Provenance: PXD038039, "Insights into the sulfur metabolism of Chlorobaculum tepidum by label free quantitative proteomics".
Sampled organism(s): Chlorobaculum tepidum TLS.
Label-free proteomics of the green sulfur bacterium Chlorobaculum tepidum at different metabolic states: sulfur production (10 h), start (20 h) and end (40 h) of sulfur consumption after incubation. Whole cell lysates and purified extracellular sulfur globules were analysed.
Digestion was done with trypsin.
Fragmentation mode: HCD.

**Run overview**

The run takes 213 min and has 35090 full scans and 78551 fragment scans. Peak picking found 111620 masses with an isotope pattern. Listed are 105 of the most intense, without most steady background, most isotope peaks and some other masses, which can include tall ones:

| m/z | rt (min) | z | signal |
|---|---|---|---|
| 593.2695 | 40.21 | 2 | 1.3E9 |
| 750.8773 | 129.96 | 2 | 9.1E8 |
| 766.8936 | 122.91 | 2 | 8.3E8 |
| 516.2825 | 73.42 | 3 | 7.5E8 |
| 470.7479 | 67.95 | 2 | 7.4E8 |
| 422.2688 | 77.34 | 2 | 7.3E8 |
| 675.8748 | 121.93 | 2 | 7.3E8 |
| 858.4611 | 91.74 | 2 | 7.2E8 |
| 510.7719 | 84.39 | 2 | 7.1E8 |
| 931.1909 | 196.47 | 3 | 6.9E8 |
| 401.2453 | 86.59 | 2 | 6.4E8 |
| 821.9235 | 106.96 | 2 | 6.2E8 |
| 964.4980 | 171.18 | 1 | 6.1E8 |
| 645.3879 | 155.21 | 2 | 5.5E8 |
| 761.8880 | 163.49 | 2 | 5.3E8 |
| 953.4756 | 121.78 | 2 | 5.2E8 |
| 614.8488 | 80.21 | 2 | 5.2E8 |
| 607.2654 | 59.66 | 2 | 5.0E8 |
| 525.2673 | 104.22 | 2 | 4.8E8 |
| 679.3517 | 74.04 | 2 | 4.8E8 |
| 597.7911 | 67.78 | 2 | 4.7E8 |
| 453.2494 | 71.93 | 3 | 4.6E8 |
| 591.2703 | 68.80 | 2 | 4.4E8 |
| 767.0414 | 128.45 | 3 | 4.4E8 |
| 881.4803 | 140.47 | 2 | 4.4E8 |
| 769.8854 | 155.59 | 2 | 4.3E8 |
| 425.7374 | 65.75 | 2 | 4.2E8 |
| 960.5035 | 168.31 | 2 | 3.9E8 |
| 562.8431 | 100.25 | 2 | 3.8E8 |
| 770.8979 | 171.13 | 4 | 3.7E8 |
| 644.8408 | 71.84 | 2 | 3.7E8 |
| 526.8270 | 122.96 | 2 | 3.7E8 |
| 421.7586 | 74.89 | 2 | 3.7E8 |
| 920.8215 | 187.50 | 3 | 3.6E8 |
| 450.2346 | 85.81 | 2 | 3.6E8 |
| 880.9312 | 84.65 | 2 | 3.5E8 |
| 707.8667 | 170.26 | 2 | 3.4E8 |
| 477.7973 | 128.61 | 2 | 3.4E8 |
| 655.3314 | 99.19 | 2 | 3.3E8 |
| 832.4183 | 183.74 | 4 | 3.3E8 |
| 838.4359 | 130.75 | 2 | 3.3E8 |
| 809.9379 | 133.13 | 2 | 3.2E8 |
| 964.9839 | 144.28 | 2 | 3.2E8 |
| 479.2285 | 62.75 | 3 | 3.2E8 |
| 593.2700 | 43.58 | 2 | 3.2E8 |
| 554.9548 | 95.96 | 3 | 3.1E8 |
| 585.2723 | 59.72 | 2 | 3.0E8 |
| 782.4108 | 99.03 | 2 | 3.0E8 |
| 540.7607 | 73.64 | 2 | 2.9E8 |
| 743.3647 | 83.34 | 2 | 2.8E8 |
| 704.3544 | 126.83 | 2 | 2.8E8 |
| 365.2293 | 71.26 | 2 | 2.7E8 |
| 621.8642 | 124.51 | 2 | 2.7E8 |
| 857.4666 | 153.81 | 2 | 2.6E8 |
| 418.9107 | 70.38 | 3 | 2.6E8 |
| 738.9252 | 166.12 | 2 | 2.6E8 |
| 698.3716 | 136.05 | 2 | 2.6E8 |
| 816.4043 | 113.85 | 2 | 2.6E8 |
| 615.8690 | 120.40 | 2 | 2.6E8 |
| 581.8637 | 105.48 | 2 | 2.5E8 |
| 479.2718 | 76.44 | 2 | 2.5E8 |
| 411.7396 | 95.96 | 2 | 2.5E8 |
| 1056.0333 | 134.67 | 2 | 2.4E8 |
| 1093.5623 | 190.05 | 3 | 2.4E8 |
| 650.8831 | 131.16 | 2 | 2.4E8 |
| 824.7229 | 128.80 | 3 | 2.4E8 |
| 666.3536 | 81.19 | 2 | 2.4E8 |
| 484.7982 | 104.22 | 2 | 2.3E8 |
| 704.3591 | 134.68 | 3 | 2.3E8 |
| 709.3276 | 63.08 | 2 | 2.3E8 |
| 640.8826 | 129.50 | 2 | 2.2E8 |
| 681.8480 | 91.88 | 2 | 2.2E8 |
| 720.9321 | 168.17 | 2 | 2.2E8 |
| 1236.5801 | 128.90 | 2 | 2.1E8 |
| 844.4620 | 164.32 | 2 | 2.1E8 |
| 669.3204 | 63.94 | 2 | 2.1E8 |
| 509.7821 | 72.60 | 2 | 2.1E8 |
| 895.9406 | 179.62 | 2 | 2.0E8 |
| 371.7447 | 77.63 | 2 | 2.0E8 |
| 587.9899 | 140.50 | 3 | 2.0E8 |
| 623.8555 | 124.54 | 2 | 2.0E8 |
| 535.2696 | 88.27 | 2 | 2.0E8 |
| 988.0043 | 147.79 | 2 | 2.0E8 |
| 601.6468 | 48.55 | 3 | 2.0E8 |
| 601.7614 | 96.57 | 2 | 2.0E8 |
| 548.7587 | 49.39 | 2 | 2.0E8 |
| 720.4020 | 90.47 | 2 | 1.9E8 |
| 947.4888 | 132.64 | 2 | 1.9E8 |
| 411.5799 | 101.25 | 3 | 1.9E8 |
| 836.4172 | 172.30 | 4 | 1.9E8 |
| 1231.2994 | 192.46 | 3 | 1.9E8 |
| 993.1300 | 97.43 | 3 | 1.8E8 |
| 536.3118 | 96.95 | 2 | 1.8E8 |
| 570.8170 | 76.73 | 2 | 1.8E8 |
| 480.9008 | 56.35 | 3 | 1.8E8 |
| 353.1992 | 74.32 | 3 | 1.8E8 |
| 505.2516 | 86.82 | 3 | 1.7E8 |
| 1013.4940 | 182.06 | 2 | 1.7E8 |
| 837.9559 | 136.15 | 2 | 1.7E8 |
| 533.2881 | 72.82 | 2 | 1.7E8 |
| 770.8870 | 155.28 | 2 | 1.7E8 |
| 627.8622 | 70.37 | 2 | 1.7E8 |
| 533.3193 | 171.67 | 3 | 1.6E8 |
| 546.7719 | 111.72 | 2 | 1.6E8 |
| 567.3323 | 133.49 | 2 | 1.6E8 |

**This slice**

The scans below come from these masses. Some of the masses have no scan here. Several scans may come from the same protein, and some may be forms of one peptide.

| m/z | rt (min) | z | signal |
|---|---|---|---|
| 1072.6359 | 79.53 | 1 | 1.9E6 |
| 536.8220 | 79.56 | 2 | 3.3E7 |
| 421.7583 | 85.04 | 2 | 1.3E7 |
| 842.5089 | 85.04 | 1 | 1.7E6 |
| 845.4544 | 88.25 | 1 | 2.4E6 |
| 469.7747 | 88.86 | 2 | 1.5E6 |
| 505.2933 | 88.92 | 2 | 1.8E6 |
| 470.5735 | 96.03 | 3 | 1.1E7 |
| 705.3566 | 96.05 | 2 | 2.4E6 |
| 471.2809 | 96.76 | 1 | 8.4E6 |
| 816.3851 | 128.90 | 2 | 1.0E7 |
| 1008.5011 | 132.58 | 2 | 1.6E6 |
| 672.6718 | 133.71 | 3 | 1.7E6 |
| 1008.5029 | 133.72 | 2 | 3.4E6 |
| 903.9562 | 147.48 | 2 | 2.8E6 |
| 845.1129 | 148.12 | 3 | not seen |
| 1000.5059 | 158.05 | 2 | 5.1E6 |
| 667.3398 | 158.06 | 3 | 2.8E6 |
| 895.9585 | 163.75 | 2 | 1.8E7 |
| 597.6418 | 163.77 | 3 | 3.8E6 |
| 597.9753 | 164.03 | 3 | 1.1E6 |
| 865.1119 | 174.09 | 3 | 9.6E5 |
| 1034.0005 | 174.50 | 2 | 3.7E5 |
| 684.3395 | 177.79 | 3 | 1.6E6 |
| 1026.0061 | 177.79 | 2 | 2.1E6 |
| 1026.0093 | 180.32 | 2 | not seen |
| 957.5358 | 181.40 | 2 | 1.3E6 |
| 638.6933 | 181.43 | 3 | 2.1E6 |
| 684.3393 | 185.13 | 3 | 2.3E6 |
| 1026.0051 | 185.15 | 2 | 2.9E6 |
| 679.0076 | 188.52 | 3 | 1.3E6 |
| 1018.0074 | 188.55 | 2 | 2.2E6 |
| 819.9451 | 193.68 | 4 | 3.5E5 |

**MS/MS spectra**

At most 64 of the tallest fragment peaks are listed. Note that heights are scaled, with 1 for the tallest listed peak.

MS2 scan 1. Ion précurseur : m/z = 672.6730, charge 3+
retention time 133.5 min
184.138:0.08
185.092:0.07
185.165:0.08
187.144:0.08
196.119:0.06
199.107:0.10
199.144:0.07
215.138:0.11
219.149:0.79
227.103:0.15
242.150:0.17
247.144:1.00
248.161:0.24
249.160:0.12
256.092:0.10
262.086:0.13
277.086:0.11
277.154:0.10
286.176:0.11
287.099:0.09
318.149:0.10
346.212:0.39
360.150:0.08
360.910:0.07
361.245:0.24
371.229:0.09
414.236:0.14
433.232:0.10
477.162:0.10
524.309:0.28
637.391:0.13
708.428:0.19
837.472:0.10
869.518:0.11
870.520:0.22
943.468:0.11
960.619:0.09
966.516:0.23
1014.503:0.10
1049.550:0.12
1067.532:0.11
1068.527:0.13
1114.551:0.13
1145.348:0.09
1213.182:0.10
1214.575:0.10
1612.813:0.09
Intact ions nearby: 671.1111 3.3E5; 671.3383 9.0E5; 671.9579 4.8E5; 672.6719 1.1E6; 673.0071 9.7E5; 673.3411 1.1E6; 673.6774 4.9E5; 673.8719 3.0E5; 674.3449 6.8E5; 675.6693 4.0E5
Ions assigned: y2 +TK 248.161, y3 +L 361.245, y4 +Y 524.309, y5 +L 637.391, y6 +A 708.428, y7 +E 837.472, y8 +E 966.516, b2 +VF 247.144, b3 +V 346.212, y9-CH4SO 1049.550, a2 219.149, int. LT-CO 187.144, int. VV 199.144, int. LT 215.138, int. LY-CO 249.160, int. M[Oxidation]E 277.086, int. LY 277.154, int. GGGD 287.099, int. AM[Oxidation]EE 477.162
Ranking:
- VFVVGGGDTAM[Oxidation]EEALYLTK, confident
Source protein: Thioredoxin reductase (trxB, Q8KE48)

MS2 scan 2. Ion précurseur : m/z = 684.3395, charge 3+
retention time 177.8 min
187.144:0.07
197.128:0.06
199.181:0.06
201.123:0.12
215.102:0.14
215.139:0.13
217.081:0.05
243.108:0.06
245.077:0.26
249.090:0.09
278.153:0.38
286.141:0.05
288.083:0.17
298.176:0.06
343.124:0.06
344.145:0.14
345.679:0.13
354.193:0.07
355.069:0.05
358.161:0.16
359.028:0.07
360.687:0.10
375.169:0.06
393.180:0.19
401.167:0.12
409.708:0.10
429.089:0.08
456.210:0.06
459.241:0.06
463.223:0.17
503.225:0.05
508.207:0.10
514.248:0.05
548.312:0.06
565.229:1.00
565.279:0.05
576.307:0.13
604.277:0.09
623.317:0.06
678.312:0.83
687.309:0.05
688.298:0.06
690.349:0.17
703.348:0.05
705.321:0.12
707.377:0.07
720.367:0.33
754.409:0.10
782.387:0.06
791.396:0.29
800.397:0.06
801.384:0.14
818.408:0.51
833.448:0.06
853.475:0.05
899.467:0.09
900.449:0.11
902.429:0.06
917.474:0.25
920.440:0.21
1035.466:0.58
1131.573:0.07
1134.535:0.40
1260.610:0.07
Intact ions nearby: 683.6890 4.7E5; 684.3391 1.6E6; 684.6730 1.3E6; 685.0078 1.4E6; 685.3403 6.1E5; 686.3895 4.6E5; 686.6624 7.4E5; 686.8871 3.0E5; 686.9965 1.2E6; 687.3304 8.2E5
Ions assigned: y2 +MK 278.153, y3 +D 393.180, y4 +D 508.207, y5 +G 565.229, y6 +L 678.312, y7 +I 791.396, y8 +E 920.440, y9 +D 1035.466, y10 +V 1134.535, b2 +IT 215.139, b4 +TM[Oxidation] 463.223, b5 +L 576.307, b6 +N 690.349, b7 +Q 818.408, b8 +V 917.474, b10 +VD 1131.573, b11 +E 1260.610, y3-H2O 375.169, y8-H2O 902.429, b2-H2O 197.128, b3-H2O 298.176, b7-CH4SO 754.409, b7-H2O 800.397, b7-NH3 801.384, b8-CH4SO 853.475, b8-H2O 899.467, b8-NH3 900.449, a2 187.144, a5 548.312, int. VD 215.102, int. DE-CO 217.081, int. NQ 243.108, int. DE 245.077, int. TM[Oxidation] 249.090, int. LGD 286.141, int. GDD 288.083, int. DEI 358.161, int. LGDD 401.167, int. M[Oxidation]LNQ 503.225
Ranking:
- ITTM[Oxidation]LNQVVDEILGDDMK, confident
Source protein: Thioredoxin reductase (trxB, Q8KE48)
Apparently also in the isolation window: DIDTM[Oxidation]ILDGLIIPGGYGAAK (3+, m/z 683.69): b3 344.145, y7 623.317, y8 720.367, y9 833.448

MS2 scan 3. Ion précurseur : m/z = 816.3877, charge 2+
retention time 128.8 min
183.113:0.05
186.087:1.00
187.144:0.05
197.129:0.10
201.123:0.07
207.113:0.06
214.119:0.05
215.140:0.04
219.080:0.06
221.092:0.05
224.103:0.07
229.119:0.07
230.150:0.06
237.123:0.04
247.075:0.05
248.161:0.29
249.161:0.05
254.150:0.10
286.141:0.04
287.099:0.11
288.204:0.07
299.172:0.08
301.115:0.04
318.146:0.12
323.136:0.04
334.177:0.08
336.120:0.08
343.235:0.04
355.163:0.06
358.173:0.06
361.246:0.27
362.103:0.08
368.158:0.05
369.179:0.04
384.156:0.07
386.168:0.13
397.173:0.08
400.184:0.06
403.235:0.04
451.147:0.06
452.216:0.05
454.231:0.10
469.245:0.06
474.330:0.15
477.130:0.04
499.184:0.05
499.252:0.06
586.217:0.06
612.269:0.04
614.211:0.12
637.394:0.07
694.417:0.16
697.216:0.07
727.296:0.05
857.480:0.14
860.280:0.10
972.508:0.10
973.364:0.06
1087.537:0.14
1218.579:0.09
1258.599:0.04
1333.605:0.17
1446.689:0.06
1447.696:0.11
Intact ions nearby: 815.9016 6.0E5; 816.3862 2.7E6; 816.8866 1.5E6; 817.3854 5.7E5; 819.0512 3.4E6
Ions assigned: y2 +TK 248.161, y3 +L 361.246, y4 +I 474.330, y5 +Y 637.394, y6 +G 694.417, y7 +Y 857.480, y8 +D 972.508, y9 +D 1087.537, y10 +M 1218.579, y11 +D 1333.605, y12 +L 1446.689, b2 +GQ 186.087, b3 +L 299.172, y2-H2O 230.150, y3-H2O 343.235, b4-NH3 397.173, int. LT-CO 187.144, int. LT-H2O 197.129, int. LD-CO 201.123, int. LT 215.140, int. DM-CO 219.080, int. YG 221.092, int. LD 229.119, int. DM 247.075, int. GYI 334.177, int. DYG 336.120, int. DMD 362.103, int. YGY 384.156, int. DDYG 451.147, int. DMDD 477.130, int. DYGY 499.184
Ranking:
- GQLDMDDYGYILTK, confident
Source protein: Thioredoxin reductase (trxB, Q8KE48)

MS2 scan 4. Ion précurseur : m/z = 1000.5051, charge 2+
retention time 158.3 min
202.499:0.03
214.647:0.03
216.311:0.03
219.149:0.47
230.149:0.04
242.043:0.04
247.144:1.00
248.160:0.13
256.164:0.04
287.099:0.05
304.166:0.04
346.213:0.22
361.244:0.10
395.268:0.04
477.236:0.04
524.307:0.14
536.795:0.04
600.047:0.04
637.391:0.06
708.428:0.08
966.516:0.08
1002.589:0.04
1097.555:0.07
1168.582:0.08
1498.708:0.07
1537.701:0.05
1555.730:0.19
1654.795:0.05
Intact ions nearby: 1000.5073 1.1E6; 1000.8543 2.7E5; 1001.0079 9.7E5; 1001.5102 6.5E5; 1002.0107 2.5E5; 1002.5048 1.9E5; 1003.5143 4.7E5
Compared with scan 1, this peptide measures about 16.00 Da lighter. Shared peaks include scan 1's b2, b3, y2, y3, y4, y5, y6 and y8.
Ions assigned: y2 +TK 248.160, y3 +L 361.244, y4 +Y 524.307, y5 +L 637.391, y6 +A 708.428, y8 +EE 966.516, y9 +M 1097.555, y10 +A 1168.582, y14 1498.708, y15 +G 1555.730, y16 +V 1654.795, b2 +VF 247.144, b3 +V 346.213, y2-H2O 230.149, a2 219.149, int. VVG 256.164, int. GGGD 287.099, int. EALY 477.236
Ranking:
- VFVVGGGDTAMEEALYLTK, confident
Source protein: Thioredoxin reductase (trxB, Q8KE48)

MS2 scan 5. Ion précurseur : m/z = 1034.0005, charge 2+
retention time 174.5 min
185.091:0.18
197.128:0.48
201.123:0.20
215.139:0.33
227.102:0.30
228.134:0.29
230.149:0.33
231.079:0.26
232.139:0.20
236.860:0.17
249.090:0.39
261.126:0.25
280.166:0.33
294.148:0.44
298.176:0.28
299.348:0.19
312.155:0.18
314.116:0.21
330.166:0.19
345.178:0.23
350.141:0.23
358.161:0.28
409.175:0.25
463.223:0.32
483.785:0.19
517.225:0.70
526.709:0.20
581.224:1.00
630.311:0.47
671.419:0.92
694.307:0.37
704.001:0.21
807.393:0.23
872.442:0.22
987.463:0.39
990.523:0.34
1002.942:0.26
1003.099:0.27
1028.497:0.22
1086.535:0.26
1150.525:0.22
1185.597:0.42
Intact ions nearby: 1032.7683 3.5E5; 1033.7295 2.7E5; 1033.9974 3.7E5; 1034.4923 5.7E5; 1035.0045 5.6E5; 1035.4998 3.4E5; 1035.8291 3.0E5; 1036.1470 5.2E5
Relative to scan 2, the neutral mass is about 15.99 Da heavier. Recurring here: that scan's b2 and b4. Shifted by that mass: scan 2's y2 to 294.148, y3 to 409.175, y5 to 581.224, y6 to 694.307, y7 to 807.393.
Ions assigned: y2 +M[Oxidation]K 294.148, y3 +D 409.175, y5 +GD 581.224, y6 +L 694.307, y7 +I 807.393, y10 +VDE 1150.525, b2 +IT 215.139, b4 +TM[Oxidation] 463.223, y2-CH4SO 230.149, y3-CH4SO 345.178, y6-CH4SO 630.311, y8-CH4SO 872.442, y9-CH4SO 987.463, y9-H2O++ 517.225, y10-CH4SO 1086.535, y11-CH4SO 1185.597, b2-H2O 197.128, b3-H2O 298.176, int. DEI 358.161
Ranking:
- ITTM[Oxidation]LNQVVDEILGDDM[Oxidation]K, probable
Source protein: Thioredoxin reductase (trxB, Q8KE48)

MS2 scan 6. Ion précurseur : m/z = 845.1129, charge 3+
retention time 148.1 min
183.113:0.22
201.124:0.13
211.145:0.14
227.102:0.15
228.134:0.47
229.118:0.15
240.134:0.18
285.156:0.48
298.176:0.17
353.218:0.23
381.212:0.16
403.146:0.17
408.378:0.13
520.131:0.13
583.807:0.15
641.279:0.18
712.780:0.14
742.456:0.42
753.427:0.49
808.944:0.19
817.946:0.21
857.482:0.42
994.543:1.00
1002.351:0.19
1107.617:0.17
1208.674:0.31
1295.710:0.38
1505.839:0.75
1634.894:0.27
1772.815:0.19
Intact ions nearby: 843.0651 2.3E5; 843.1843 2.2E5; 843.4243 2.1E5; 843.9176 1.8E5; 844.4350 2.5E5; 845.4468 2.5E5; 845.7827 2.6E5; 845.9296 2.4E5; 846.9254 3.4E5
Ions assigned: y6 742.456, y7 +D 857.482, y8 +H 994.543, y9 +I 1107.617, y10 +T 1208.674, y11 +S 1295.710, y13 +PL 1505.839, y13++ 753.427, y14 +E 1634.894, y14++ 817.946, b2 +LN 228.134, b3 +G 285.156, y14-H2O++ 808.944, b4-NH3 381.212, int. LS-H2O 183.113, int. LS 201.124, int. PL 211.145, int. EP 227.102, int. ID 229.118, int. PLS 298.176, int. DTEG 403.146
Ranking:
- LNGIDTEGVEPLSTIHDQINVLR, probable
Source protein: Aspartyl/glutamyl-tRNA(Asn/Gln) amidotransferase subunit C (gatC, Q8KBF4)

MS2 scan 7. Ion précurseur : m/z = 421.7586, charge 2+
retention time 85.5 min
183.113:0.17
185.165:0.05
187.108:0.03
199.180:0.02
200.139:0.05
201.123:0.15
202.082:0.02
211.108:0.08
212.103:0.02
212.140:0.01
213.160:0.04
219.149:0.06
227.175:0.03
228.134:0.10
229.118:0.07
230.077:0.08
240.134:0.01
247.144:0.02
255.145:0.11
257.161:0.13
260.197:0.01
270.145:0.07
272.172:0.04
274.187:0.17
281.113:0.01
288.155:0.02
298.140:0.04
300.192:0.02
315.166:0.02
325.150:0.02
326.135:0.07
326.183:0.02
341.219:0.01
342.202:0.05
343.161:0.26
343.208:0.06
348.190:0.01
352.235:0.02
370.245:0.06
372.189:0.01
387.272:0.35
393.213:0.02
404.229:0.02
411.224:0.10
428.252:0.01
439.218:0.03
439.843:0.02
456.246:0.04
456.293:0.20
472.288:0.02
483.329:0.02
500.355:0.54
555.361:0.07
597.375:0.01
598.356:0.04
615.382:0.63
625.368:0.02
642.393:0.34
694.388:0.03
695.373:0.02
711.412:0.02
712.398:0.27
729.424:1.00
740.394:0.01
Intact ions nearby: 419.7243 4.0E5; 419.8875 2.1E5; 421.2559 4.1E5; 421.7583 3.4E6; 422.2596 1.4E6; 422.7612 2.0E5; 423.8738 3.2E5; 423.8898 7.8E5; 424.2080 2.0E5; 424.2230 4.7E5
Ions assigned: y2 +VR 274.187, y3 +L 387.272, y4 +L 500.355, y5 +D 615.382, y6 +N 729.424, b2 +IN 228.134, b3 +D 343.161, b4 +L 456.246, y2-NH3 257.161, y3-NH3 370.245, y4-NH3 483.329, y5-H2O 597.375, y5-NH3 598.356, y6-H2O 711.412, y6-NH3 712.398, b2-NH3 211.108, b3-H2O 325.150, b3-NH3 326.135, b4-NH3 439.218, a2 200.139, a3 315.166, a4 428.252, int. LV-CO 185.165, int. LL-CO 199.180, int. DL-CO 201.123, int. ND-CO 202.082, int. LV 213.160, int. LL 227.175, int. DL 229.118, int. ND 230.077, int. DLL 342.202
Ranking:
- INDLLVR, confident
Source protein: uroporphyrinogen-III C-methyltransferase (cobA, Q8KFD7)

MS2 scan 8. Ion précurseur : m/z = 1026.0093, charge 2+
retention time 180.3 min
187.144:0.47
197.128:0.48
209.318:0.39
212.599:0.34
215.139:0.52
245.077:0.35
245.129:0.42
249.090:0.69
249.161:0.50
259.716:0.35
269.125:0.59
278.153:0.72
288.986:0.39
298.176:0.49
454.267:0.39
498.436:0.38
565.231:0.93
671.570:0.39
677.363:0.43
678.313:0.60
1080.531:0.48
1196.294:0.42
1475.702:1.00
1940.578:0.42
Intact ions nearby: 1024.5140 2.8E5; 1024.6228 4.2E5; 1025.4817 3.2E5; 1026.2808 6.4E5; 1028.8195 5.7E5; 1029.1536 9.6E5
The same neutral mass as scan 2, in a different charge state, but 3 min later. Recurring here: that scan's b2, y2, y5 and y6.
Ions assigned: y2 +MK 278.153, y5 +GDD 565.231, y6 +L 678.313, y13 1475.702, b2 +IT 215.139, b2-H2O 197.128, b3-H2O 298.176, a2 187.144, int. DE 245.077, int. TM[Oxidation] 249.090
Ranking:
- ITTM[Oxidation]LNQVVDEILGDDMK, probable
Source protein: Thioredoxin reductase (trxB, Q8KE48)

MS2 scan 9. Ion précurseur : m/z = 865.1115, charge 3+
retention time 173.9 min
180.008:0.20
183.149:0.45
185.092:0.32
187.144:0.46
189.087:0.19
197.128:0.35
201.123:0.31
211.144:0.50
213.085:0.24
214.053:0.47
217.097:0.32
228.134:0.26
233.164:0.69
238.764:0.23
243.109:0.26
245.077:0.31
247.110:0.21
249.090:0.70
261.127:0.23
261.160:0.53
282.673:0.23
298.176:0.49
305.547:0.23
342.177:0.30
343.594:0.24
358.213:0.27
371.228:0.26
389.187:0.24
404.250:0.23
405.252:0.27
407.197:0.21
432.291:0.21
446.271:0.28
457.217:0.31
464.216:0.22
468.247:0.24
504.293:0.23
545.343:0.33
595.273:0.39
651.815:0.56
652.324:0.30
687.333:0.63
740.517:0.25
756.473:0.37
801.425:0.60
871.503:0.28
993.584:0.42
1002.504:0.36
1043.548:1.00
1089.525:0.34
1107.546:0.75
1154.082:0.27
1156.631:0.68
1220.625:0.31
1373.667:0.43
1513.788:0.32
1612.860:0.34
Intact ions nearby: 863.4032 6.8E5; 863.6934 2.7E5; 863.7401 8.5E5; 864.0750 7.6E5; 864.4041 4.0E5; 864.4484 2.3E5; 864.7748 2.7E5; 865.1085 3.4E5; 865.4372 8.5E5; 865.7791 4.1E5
Ions assigned: y4 446.271, y5 +V 545.343, y8++ +DM[Oxidation]K 468.247, y10 +GD 1107.546, y11 +L 1220.625, y7-CH4SO 756.473, y10-CH4SO 1043.548, y10-H2O 1089.525, y11-CH4SO 1156.631, y14-CH4SO 1513.788, b2-H2O 197.128, b3-H2O 298.176, a2 187.144
Ranking:
- ITTM[Oxidation]LNQVVDEILGDDM[Oxidation]KVTGIR, possible
Source protein: Thioredoxin reductase (trxB, Q8KE48), if the peptide is right

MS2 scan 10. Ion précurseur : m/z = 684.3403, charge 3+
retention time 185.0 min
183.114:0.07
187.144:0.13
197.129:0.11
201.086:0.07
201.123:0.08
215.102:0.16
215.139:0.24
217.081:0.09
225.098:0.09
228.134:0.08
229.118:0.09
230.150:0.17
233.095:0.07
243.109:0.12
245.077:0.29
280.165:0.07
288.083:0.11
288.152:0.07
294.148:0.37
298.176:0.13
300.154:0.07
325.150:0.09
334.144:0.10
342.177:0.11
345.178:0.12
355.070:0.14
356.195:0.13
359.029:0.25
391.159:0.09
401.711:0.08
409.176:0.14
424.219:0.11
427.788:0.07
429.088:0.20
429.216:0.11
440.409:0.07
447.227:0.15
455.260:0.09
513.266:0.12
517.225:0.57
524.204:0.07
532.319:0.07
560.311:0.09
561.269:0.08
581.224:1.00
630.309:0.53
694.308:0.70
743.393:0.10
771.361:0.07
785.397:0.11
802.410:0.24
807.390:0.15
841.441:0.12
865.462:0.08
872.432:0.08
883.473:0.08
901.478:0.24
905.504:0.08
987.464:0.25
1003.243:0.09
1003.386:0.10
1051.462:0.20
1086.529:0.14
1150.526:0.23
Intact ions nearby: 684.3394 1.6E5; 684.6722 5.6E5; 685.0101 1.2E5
Compared with scan 5, the neutral mass is about 15.99 Da lighter. The peaks in common include scan 5's b2, y2, y3, y5, y6, y7 and y10. Moved by the same mass: that scan's b4 to 447.227.
Ions assigned: y2 +M[Oxidation]K 294.148, y3 +D 409.176, y4 +D 524.204, y5 +G 581.224, y6 +L 694.308, y7 +I 807.390, y9 +DE 1051.462, y10 +V 1150.526, b2 +IT 215.139, b4 +TM 447.227, b5 +L 560.311, b7 +NQ 802.410, b8 +V 901.478, y2-CH4SO 230.150, y3-CH4SO 345.178, y3-H2O 391.159, y6-CH4SO 630.309, y7-CH4SO 743.393, y8-CH4SO 872.432, y9-CH4SO 987.464, y9-H2O++ 517.225, y10-CH4SO 1086.529, b2-H2O 197.129, b3-H2O 298.176, b4-H2O 429.216, b8-H2O 883.473, a2 187.144, a5 532.319, int. VD 215.102, int. DE-CO 217.081, int. LN 228.134, int. TM 233.095, int. NQ 243.109, int. DE 245.077, int. GDD 288.083, int. TTM 334.144, int. NQV 342.177, int. LNQ 356.195, int. LNQV 455.260
Ranking:
- ITTMLNQVVDEILGDDM[Oxidation]K, confident
Source protein: Thioredoxin reductase (trxB, Q8KE48)

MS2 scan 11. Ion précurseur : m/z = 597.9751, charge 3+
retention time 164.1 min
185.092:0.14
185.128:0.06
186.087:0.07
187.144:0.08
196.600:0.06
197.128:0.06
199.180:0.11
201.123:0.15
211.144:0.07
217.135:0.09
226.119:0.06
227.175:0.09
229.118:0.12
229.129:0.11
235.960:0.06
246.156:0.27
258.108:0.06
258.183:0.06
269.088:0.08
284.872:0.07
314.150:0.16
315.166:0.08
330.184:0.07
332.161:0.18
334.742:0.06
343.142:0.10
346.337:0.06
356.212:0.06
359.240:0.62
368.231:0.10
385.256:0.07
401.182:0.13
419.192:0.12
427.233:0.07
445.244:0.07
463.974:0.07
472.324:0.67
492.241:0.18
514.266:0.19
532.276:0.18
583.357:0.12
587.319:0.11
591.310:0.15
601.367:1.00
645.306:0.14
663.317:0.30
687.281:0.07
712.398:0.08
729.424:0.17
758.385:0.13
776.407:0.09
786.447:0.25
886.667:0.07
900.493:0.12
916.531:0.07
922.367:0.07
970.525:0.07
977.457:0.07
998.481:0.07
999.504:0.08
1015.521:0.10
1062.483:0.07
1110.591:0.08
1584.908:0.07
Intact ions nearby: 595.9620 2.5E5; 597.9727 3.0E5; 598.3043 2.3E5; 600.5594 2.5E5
Ions assigned: y2 +AR 246.156, y3 +L 359.240, y4 +I 472.324, y5 +E 601.367, y6 +Q 729.424, y7 +G 786.447, y8 +N 900.493, y9 +D 1015.521, b2 +SP 185.092, b3 +F 332.161, b4 +S 419.192, b5 +L 532.276, b6 +M 663.317, b7 +L 776.407, b10 +DNG 1062.483, y2-NH3 229.129, y5-H2O 583.357, y6-NH3 712.398, y6-H2O++ 356.212, y9-NH3 998.481, y10-H2O 1110.591, b3-H2O 314.150, b4-H2O 401.182, b5-H2O 514.266, b6-H2O 645.306, b7-H2O 758.385, int. LA 185.128, int. GQ 186.087, int. IL-CO 199.180, int. SL 201.123, int. IL 227.175, int. LD 229.118, int. QE 258.108, int. PFSL 445.244
Ranking:
- SPFSLMLDNGQEILAR picked at isotope +1, confident
Source protein: Thioredoxin reductase (trxB, Q8KE48)

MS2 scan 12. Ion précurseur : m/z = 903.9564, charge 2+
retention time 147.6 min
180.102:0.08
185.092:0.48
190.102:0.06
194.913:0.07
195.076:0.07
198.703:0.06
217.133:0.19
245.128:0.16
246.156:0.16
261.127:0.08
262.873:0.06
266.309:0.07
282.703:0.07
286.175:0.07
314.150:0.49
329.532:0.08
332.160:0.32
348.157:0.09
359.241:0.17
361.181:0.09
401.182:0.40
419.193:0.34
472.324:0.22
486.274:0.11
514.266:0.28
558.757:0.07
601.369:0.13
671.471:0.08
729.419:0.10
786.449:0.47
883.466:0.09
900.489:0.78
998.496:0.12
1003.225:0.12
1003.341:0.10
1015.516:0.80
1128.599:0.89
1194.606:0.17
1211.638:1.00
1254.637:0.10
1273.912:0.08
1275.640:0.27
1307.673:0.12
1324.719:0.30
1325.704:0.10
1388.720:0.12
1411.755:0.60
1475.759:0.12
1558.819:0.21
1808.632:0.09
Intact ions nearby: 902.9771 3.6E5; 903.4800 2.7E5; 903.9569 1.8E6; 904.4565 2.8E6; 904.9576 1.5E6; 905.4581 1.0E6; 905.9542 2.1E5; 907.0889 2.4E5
Ions assigned: y2 +AR 246.156, y3 +L 359.241, y4 +I 472.324, y5 +E 601.369, y6 +Q 729.419, y7 +G 786.449, y8 +N 900.489, y9 +D 1015.516, y10 +L 1128.599, y11 +M[Oxidation] 1275.640, y12 +L 1388.720, y13 +S 1475.759, b2 +SP 185.092, b3 +F 332.160, b4 +S 419.193, y8-NH3 883.466, y9-NH3 998.496, y11-CH4SO 1211.638, y12-CH4SO 1324.719, y13-CH4SO 1411.755, y14-CH4SO 1558.819, b3-H2O 314.150, b4-H2O 401.182, b5-H2O 514.266, int. PF-CO 217.133, int. PF 245.128, int. LM[Oxidation] 261.127, int. SLM[Oxidation] 348.157
Ranking:
- SPFSLM[Oxidation]LDNGQEILAR, confident
Source protein: Thioredoxin reductase (trxB, Q8KE48)

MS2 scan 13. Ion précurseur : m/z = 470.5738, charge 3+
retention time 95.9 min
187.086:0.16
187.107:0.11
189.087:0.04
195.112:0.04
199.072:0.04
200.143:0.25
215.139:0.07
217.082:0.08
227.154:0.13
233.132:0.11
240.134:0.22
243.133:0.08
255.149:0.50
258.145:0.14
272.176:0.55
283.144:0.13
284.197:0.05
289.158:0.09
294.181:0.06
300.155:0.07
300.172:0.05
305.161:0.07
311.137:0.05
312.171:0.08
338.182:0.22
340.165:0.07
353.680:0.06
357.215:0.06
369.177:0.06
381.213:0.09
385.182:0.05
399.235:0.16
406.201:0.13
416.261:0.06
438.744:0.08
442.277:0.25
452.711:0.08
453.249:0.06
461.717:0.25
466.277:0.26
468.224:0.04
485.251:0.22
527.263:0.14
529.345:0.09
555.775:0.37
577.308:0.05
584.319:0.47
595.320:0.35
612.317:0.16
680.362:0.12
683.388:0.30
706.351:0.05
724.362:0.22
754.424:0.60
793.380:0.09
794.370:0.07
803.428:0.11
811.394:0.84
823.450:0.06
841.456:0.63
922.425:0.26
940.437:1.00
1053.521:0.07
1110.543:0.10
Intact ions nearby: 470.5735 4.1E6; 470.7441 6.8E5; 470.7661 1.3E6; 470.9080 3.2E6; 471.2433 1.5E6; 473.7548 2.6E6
Ions assigned: y2 +YR 338.182, y3 +K 466.277, y4 +E 595.320, y5 +E 724.362, y6 +S 811.394, y6++ 406.201, y7 +E 940.437, y8 +I 1053.521, y8++ 527.263, y9 +G 1110.543, y9++ 555.775, y10++ +L 612.317, b2 +WL 300.172, y4-H2O 577.308, y4-H2O++ 289.158, y5-H2O 706.351, y5-H2O++ 353.680, y6-H2O 793.380, y6-NH3 794.370, y7-H2O 922.425, y7-H2O++ 461.717, a2 272.176, int. ES-CO 189.087, int. ES-H2O 199.072, int. IE-CO 215.139, int. ES 217.082, int. IE 243.133, int. LGI 284.197, int. GIE 300.155
Ranking:
- WLGIESEEKYR, confident
Source protein: Thioredoxin reductase (trxB, Q8KE48)
Apparently also in the isolation window: VSAVVYFR (2+, m/z 470.77): b2 187.107, b3 258.145, b4 357.215, y3 485.251, y4 584.319, y5 683.388, y6 754.424, y7 841.456

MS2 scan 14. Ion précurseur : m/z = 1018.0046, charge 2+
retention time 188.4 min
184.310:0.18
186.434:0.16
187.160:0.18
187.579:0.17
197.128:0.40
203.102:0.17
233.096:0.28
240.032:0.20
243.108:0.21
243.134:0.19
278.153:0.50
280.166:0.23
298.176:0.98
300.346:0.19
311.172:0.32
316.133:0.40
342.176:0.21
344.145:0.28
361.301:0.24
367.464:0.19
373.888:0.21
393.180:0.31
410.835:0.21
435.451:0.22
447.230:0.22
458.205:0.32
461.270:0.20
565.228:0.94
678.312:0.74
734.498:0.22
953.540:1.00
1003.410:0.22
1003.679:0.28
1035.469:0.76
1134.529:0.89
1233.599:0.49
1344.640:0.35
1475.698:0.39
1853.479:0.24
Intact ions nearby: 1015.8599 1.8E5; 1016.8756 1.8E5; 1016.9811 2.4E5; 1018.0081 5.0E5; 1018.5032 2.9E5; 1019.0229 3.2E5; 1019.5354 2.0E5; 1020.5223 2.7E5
Compared with scan 2, the neutral mass is about 16.00 Da lighter. Shared peaks include that scan's y2, y3, y5, y6, y9 and y10. Shifted by that mass: scan 2's b4 to 447.230.
Ions assigned: y2 +MK 278.153, y3 +D 393.180, y5 +GD 565.228, y6 +L 678.312, y9 +DEI 1035.469, y10 +V 1134.529, y11 +V 1233.599, y13 +NQ 1475.698, b4 447.230, y12-NH3 1344.640, b2-H2O 197.128, b3-H2O 298.176, int. TT 203.102, int. TM 233.096, int. NQ 243.108, int. EI 243.134, int. NQV 342.176, int. VDE 344.145
Ranking:
- ITTMLNQVVDEILGDDMK, confident
Source protein: Thioredoxin reductase (trxB, Q8KE48)

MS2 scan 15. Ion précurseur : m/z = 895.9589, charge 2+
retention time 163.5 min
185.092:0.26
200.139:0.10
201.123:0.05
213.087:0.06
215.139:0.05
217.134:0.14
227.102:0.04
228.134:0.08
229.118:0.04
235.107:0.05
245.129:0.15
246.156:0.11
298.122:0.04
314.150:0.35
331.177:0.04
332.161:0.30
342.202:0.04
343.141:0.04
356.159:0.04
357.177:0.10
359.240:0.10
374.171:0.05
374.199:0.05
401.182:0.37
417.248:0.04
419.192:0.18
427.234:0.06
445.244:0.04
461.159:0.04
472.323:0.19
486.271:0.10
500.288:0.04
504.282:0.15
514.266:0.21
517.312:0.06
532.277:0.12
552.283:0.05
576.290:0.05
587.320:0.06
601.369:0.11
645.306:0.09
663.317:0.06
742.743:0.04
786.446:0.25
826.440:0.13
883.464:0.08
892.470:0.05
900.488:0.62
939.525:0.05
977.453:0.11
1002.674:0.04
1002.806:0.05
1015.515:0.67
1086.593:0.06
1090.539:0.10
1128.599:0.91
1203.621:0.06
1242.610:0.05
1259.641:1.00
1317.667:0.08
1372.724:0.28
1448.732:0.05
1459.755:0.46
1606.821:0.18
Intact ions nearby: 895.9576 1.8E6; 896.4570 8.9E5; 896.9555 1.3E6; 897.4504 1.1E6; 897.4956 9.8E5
Compared with scan 12, this peptide measures about 16.00 Da lighter. The peaks in common include that scan's y2, y3, y4, y5, y7, y8, y9 and y10. Shifted by that mass: scan 12's y11 to 1259.641, y12 to 1372.724, y13 to 1459.755.
Ions assigned: y2 +AR 246.156, y3 +L 359.240, y4 +I 472.323, y5 +E 601.369, y7 +GQ 786.446, y8 +N 900.488, y9 +D 1015.515, y10 +L 1128.599, y11 +M 1259.641, y12 +L 1372.724, y13 +S 1459.755, y14 +F 1606.821, b2 +SP 185.092, b3 +F 332.161, b4 +S 419.192, b5 +L 532.277, b6 +M 663.317, y8-NH3 883.464, y11-NH3 1242.610, b3-H2O 314.150, b4-H2O 401.182, b5-H2O 514.266, b6-H2O 645.306, a5 504.282, int. SL 201.123, int. PF-CO 217.134, int. LD 229.118, int. FS 235.107, int. PF 245.129, int. PFSL 445.244
Ranking:
- SPFSLMLDNGQEILAR, confident
Source protein: Thioredoxin reductase (trxB, Q8KE48)

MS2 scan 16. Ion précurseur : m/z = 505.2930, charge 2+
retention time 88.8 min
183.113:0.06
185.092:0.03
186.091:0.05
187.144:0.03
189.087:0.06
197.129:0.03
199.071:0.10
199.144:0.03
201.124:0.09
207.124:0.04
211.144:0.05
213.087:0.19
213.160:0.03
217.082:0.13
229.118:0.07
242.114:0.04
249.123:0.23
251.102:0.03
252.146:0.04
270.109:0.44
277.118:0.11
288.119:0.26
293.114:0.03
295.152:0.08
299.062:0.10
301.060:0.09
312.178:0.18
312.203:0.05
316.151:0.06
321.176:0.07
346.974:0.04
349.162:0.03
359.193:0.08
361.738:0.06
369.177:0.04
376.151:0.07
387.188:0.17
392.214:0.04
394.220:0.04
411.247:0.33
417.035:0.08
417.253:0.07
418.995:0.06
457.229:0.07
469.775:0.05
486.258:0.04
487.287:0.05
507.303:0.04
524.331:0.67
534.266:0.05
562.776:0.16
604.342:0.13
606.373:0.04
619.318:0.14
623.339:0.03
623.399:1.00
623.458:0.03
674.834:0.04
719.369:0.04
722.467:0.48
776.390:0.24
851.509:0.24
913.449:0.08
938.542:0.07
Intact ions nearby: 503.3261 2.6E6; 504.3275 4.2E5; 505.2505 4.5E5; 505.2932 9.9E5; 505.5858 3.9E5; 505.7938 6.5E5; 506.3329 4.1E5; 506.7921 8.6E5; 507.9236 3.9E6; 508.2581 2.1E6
Ions assigned: y2 +HR 312.178, y3 +V 411.247, y4 +L 524.331, y5 +V 623.399, y5++ 312.203, y6 +V 722.467, y6++ 361.738, y7 +E 851.509, y8 +S 938.542, y8++ 469.775, b3 +ASE 288.119, b4 +V 387.188, b5 +V 486.258, y2-NH3 295.152, y3-NH3 394.220, y4-NH3 507.303, y5-NH3 606.373, y7-H2O++ 417.253, b3-H2O 270.109, b4-H2O 369.177, a4 359.193, int. SE-CO 189.087, int. SE-H2O 199.071, int. VV 199.144, int. EV-CO 201.124, int. VL 213.160, int. SE 217.082, int. EV 229.118, int. SEV 316.151
Ranking:
- ASEVVLVHR, confident
Source protein: Thioredoxin reductase (trxB, Q8KE48)

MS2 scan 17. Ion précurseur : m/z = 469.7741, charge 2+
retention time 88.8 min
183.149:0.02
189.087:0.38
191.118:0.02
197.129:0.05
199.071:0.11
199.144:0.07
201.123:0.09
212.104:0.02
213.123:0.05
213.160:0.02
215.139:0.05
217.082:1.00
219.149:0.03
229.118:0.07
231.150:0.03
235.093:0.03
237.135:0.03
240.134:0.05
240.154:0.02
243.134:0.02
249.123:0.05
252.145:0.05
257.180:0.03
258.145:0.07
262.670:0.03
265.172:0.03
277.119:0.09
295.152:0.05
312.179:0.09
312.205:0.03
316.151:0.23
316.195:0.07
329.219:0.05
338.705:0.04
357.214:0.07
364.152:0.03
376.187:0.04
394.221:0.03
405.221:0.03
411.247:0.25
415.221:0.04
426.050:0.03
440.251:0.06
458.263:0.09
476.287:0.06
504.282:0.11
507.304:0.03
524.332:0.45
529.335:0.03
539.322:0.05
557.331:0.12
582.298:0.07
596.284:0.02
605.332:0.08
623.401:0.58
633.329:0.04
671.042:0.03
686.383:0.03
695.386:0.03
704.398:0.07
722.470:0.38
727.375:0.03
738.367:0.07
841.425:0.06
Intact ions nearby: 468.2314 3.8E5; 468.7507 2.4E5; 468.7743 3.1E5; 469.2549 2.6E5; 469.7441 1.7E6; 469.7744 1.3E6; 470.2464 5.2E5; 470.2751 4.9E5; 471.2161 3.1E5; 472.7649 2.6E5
Compared with scan 16, this peptide measures about 71.04 Da lighter. Shared peaks include that scan's y2, y3, y4, y5, y5++ and y6. Shifted by that mass: that scan's b3 to 217.082 (b2 here), b4 to 316.151 (b3 here), b5 to 415.221 (b4 here).
Ions assigned: y2 +HR 312.179, y3 +V 411.247, y4 +L 524.332, y4++ 262.670, y5 +V 623.401, y5++ 312.205, y6 +V 722.470, b2 +SE 217.082, b3 +V 316.151, b4 +V 415.221, y2-NH3 295.152, y3-NH3 394.221, y4-NH3 507.304, b2-H2O 199.071, a2 189.087, int. VV 199.144, int. EV-CO 201.123, int. VL 213.160, int. EV 229.118, int. VH 237.135
Ranking:
- SEVVLVHR, confident
Source protein: Thioredoxin reductase (trxB, Q8KE48)

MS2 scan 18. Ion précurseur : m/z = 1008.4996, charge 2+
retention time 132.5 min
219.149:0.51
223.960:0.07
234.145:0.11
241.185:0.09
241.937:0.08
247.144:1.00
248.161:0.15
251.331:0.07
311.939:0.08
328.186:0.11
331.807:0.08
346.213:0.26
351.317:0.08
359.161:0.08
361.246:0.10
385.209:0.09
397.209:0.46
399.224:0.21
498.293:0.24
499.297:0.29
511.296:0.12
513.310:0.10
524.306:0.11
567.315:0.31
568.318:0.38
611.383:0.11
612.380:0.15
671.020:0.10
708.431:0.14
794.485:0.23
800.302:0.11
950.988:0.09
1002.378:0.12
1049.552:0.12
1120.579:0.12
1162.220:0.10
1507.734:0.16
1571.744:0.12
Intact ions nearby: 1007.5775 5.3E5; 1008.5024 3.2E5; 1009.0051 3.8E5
The same neutral mass as scan 1, at another charge. Recurring here: that scan's b2, b3, y2, y3, y4 and y6.
Ions assigned: y2 +TK 248.161, y3 +L 361.246, y4 +Y 524.306, y6 +AL 708.431, y15 1571.744, b2 +VF 247.144, b3 +V 346.213, y9-CH4SO 1049.552, y15-CH4SO 1507.734, a2 219.149
Ranking:
- VFVVGGGDTAM[Oxidation]EEALYLTK, probable
Source protein: Thioredoxin reductase (trxB, Q8KE48)

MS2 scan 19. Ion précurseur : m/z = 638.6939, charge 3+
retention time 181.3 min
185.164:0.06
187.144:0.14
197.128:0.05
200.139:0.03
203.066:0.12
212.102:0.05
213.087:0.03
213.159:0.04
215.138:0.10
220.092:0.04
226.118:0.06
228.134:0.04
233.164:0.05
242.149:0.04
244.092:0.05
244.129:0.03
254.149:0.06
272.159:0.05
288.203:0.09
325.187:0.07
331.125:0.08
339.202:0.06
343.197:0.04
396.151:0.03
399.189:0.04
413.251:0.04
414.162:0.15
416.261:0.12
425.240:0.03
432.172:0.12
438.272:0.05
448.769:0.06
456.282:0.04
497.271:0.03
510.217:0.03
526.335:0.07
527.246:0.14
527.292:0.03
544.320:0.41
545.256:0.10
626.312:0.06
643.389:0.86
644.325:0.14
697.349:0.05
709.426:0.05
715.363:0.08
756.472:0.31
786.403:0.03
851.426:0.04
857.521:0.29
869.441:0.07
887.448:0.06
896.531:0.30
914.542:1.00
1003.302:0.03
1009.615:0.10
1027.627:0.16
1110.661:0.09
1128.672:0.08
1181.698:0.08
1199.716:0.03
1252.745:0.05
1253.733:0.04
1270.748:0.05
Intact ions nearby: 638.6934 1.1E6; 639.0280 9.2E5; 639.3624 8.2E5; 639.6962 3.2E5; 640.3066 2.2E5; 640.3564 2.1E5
Ions assigned: y2 +IR 288.203, y3 +Q 416.261, y4 +Q 544.320, y5 +V 643.389, y6 +I 756.472, y7 +T 857.521, y8 +G 914.542, y9 +I 1027.627, y10 +T 1128.672, y11 +A 1199.716, y12 +A 1270.748, b2 +SD 203.066, b3 +Q 331.125, b4 +T 432.172, b5 +L 545.256, b6 +V 644.325, b7 +A 715.363, b8 +A 786.403, b9 +T 887.448, y4-NH3 527.292, y8-H2O 896.531, y8-H2O++ 448.769, y9-H2O 1009.615, y10-H2O 1110.661, y11-H2O 1181.698, y12-H2O 1252.745, b4-H2O 414.162, b5-H2O 527.246, b6-H2O 626.312, b7-H2O 697.349, b9-H2O 869.441, int. LV-CO 185.164, int. TL-CO 187.144, int. TL-H2O 197.128, int. VQ-CO 200.139, int. LV 213.159, int. TL 215.138, int. AAT-H2O 226.118, int. VQ 228.134, int. QI 242.149, int. DQ 244.092, int. AAT 244.129, int. TIG-H2O 254.149, int. TIG 272.159, int. QTL-H2O 325.187, int. QTL 343.197
Ranking:
- SDQTLVAATIGTIVQQIR, confident
Source protein: uroporphyrinogen-III C-methyltransferase (cobA, Q8KFD7)

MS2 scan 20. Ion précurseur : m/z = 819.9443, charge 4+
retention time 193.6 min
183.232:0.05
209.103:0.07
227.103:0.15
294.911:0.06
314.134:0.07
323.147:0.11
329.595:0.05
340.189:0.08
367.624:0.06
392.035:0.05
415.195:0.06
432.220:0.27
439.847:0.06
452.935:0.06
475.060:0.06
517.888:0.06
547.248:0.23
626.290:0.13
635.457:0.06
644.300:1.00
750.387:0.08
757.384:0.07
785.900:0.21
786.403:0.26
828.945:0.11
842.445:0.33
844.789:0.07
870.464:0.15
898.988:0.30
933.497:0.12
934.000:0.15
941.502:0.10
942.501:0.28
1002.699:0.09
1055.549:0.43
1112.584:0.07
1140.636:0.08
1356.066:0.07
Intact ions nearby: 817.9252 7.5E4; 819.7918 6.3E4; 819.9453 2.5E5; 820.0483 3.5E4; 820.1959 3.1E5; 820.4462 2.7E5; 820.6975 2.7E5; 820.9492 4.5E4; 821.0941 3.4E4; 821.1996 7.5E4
Ions assigned: y4 432.220, y5 +N[Deamidated] 547.248, y6 +P 644.300, y7 +L 757.384, y8 +L 870.464, y9 +A 941.502, b2 +AH 209.103, b3 +N 323.147, b7 750.387, b15++ 785.900, b16++ +L 842.445, b17++ +I 898.988, b18++ +S 942.501, b20++ +PE 1055.549, y4-NH3 415.195, y6-H2O 626.290, b18-H2O++ 933.497, int. PE 227.103, int. SPE 314.134, int. PEI 340.189, b15++ M+1 786.403, b18-H2O++ M+1 934.000
Ranking:
- AHNVLQSADVVLHDALISPEILALLPN[Deamidated]GAER, probable
Source protein: uroporphyrinogen-III C-methyltransferase (cobA, Q8KFD7)

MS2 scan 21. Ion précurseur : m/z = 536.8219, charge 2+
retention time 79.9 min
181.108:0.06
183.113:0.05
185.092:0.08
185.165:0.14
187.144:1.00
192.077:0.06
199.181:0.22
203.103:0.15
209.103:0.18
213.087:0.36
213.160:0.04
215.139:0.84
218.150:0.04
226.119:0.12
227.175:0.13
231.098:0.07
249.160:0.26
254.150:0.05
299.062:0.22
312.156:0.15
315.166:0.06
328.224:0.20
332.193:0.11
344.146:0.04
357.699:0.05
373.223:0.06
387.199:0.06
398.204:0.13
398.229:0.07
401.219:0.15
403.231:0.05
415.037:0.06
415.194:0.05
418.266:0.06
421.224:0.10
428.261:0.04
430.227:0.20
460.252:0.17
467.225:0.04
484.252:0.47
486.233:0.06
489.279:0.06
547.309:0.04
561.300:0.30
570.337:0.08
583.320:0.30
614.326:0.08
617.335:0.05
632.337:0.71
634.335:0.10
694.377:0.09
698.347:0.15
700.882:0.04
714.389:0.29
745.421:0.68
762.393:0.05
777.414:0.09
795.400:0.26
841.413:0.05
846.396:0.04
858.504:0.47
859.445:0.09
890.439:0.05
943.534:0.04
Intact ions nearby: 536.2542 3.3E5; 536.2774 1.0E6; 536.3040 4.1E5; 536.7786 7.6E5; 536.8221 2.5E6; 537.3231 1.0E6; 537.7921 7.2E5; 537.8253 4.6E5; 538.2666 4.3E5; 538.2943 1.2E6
Ions assigned: y2 +AK 218.150, y3 +N 332.193, y4 +A 403.231, y5 +G 460.252, y6 +T 561.300, y7 +A 632.337, y8 +I 745.421, y9 +I 858.504, b2 +TL 215.139, b3 +I 328.224, y3-NH3 315.166, y7-H2O 614.326, a2 187.144, int. LI-CO 199.181, int. LI 227.175
Ranking:
- TLIIATGANAK, confident
Source protein: Thioredoxin reductase (trxB, Q8KE48)
Apparently also in the isolation window: YLPDVPPDR (2+, m/z 536.28): y3 387.199, y4 484.252, y5 583.320, y6 698.347, y7 795.400

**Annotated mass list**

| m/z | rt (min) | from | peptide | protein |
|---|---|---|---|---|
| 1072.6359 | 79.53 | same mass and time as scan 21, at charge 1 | TLIIATGANAK | trxB |
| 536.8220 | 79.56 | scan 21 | TLIIATGANAK | trxB |
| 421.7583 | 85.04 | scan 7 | INDLLVR | cobA |
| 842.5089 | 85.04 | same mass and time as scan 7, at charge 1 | INDLLVR | cobA |
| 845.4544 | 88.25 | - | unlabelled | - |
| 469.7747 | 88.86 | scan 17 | SEVVLVHR | trxB |
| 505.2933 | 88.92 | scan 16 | ASEVVLVHR | trxB |
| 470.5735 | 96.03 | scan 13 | WLGIESEEKYR | trxB |
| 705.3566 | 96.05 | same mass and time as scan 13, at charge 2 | WLGIESEEKYR | trxB |
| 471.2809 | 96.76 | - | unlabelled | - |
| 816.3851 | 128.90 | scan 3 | GQLDMDDYGYILTK | trxB |
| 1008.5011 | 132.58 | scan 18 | VFVVGGGDTAM[Oxidation]EEALYLTK | trxB |
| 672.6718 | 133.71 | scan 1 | VFVVGGGDTAM[Oxidation]EEALYLTK | trxB |
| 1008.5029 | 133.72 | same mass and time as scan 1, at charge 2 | VFVVGGGDTAM[Oxidation]EEALYLTK | trxB |
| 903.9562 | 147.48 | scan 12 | SPFSLM[Oxidation]LDNGQEILAR | trxB |
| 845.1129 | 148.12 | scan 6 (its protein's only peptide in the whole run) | LNGIDTEGVEPLSTIHDQINVLR | gatC (rests on one peptide) |
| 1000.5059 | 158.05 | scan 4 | VFVVGGGDTAMEEALYLTK | trxB |
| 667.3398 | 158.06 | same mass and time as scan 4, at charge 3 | VFVVGGGDTAMEEALYLTK | trxB |
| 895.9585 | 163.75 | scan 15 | SPFSLMLDNGQEILAR | trxB |
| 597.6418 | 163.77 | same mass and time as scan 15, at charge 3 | SPFSLMLDNGQEILAR | trxB |
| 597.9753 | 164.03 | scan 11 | SPFSLMLDNGQEILAR picked at isotope +1 | trxB |
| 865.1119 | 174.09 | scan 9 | ITTM[Oxidation]LNQVVDEILGDDM[Oxidation]KVTGIR (uncertain) | trxB, if the peptide is right |
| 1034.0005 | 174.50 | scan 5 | ITTM[Oxidation]LNQVVDEILGDDM[Oxidation]K | trxB |
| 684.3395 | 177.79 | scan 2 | ITTM[Oxidation]LNQVVDEILGDDMK | trxB |
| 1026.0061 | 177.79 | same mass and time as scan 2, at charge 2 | ITTM[Oxidation]LNQVVDEILGDDMK | trxB |
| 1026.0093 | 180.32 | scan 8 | ITTM[Oxidation]LNQVVDEILGDDMK | trxB |
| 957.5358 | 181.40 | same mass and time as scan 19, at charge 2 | SDQTLVAATIGTIVQQIR | cobA |
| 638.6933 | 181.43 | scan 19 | SDQTLVAATIGTIVQQIR | cobA |
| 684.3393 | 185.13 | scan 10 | ITTMLNQVVDEILGDDM[Oxidation]K | trxB |
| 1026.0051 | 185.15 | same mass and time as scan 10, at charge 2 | ITTMLNQVVDEILGDDM[Oxidation]K | trxB |
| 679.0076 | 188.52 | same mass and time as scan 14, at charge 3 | ITTMLNQVVDEILGDDMK | trxB |
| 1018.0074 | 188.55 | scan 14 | ITTMLNQVVDEILGDDMK | trxB |
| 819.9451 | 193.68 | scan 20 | AHNVLQSADVVLHDALISPEILALLPN[Deamidated]GAER | cobA |

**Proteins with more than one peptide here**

- Scans 1, 2, 3, 4, 5, 8, 10, 11, 12, 13, 14, 15, 16, 17, 18 and 21: 8 peptides of Thioredoxin reductase (trxB, Q8KE48). These scans cover residues 92-129, 149-167, 169-177, 197-214 and 251-264 of its 311 residues. Scan 9 may belong here too.
- Scans 7, 19 and 20: 3 peptides of uroporphyrinogen-III C-methyltransferase (cobA, Q8KFD7). These scans cover residues 25-55, 75-81 and 210-227 of its 267 residues.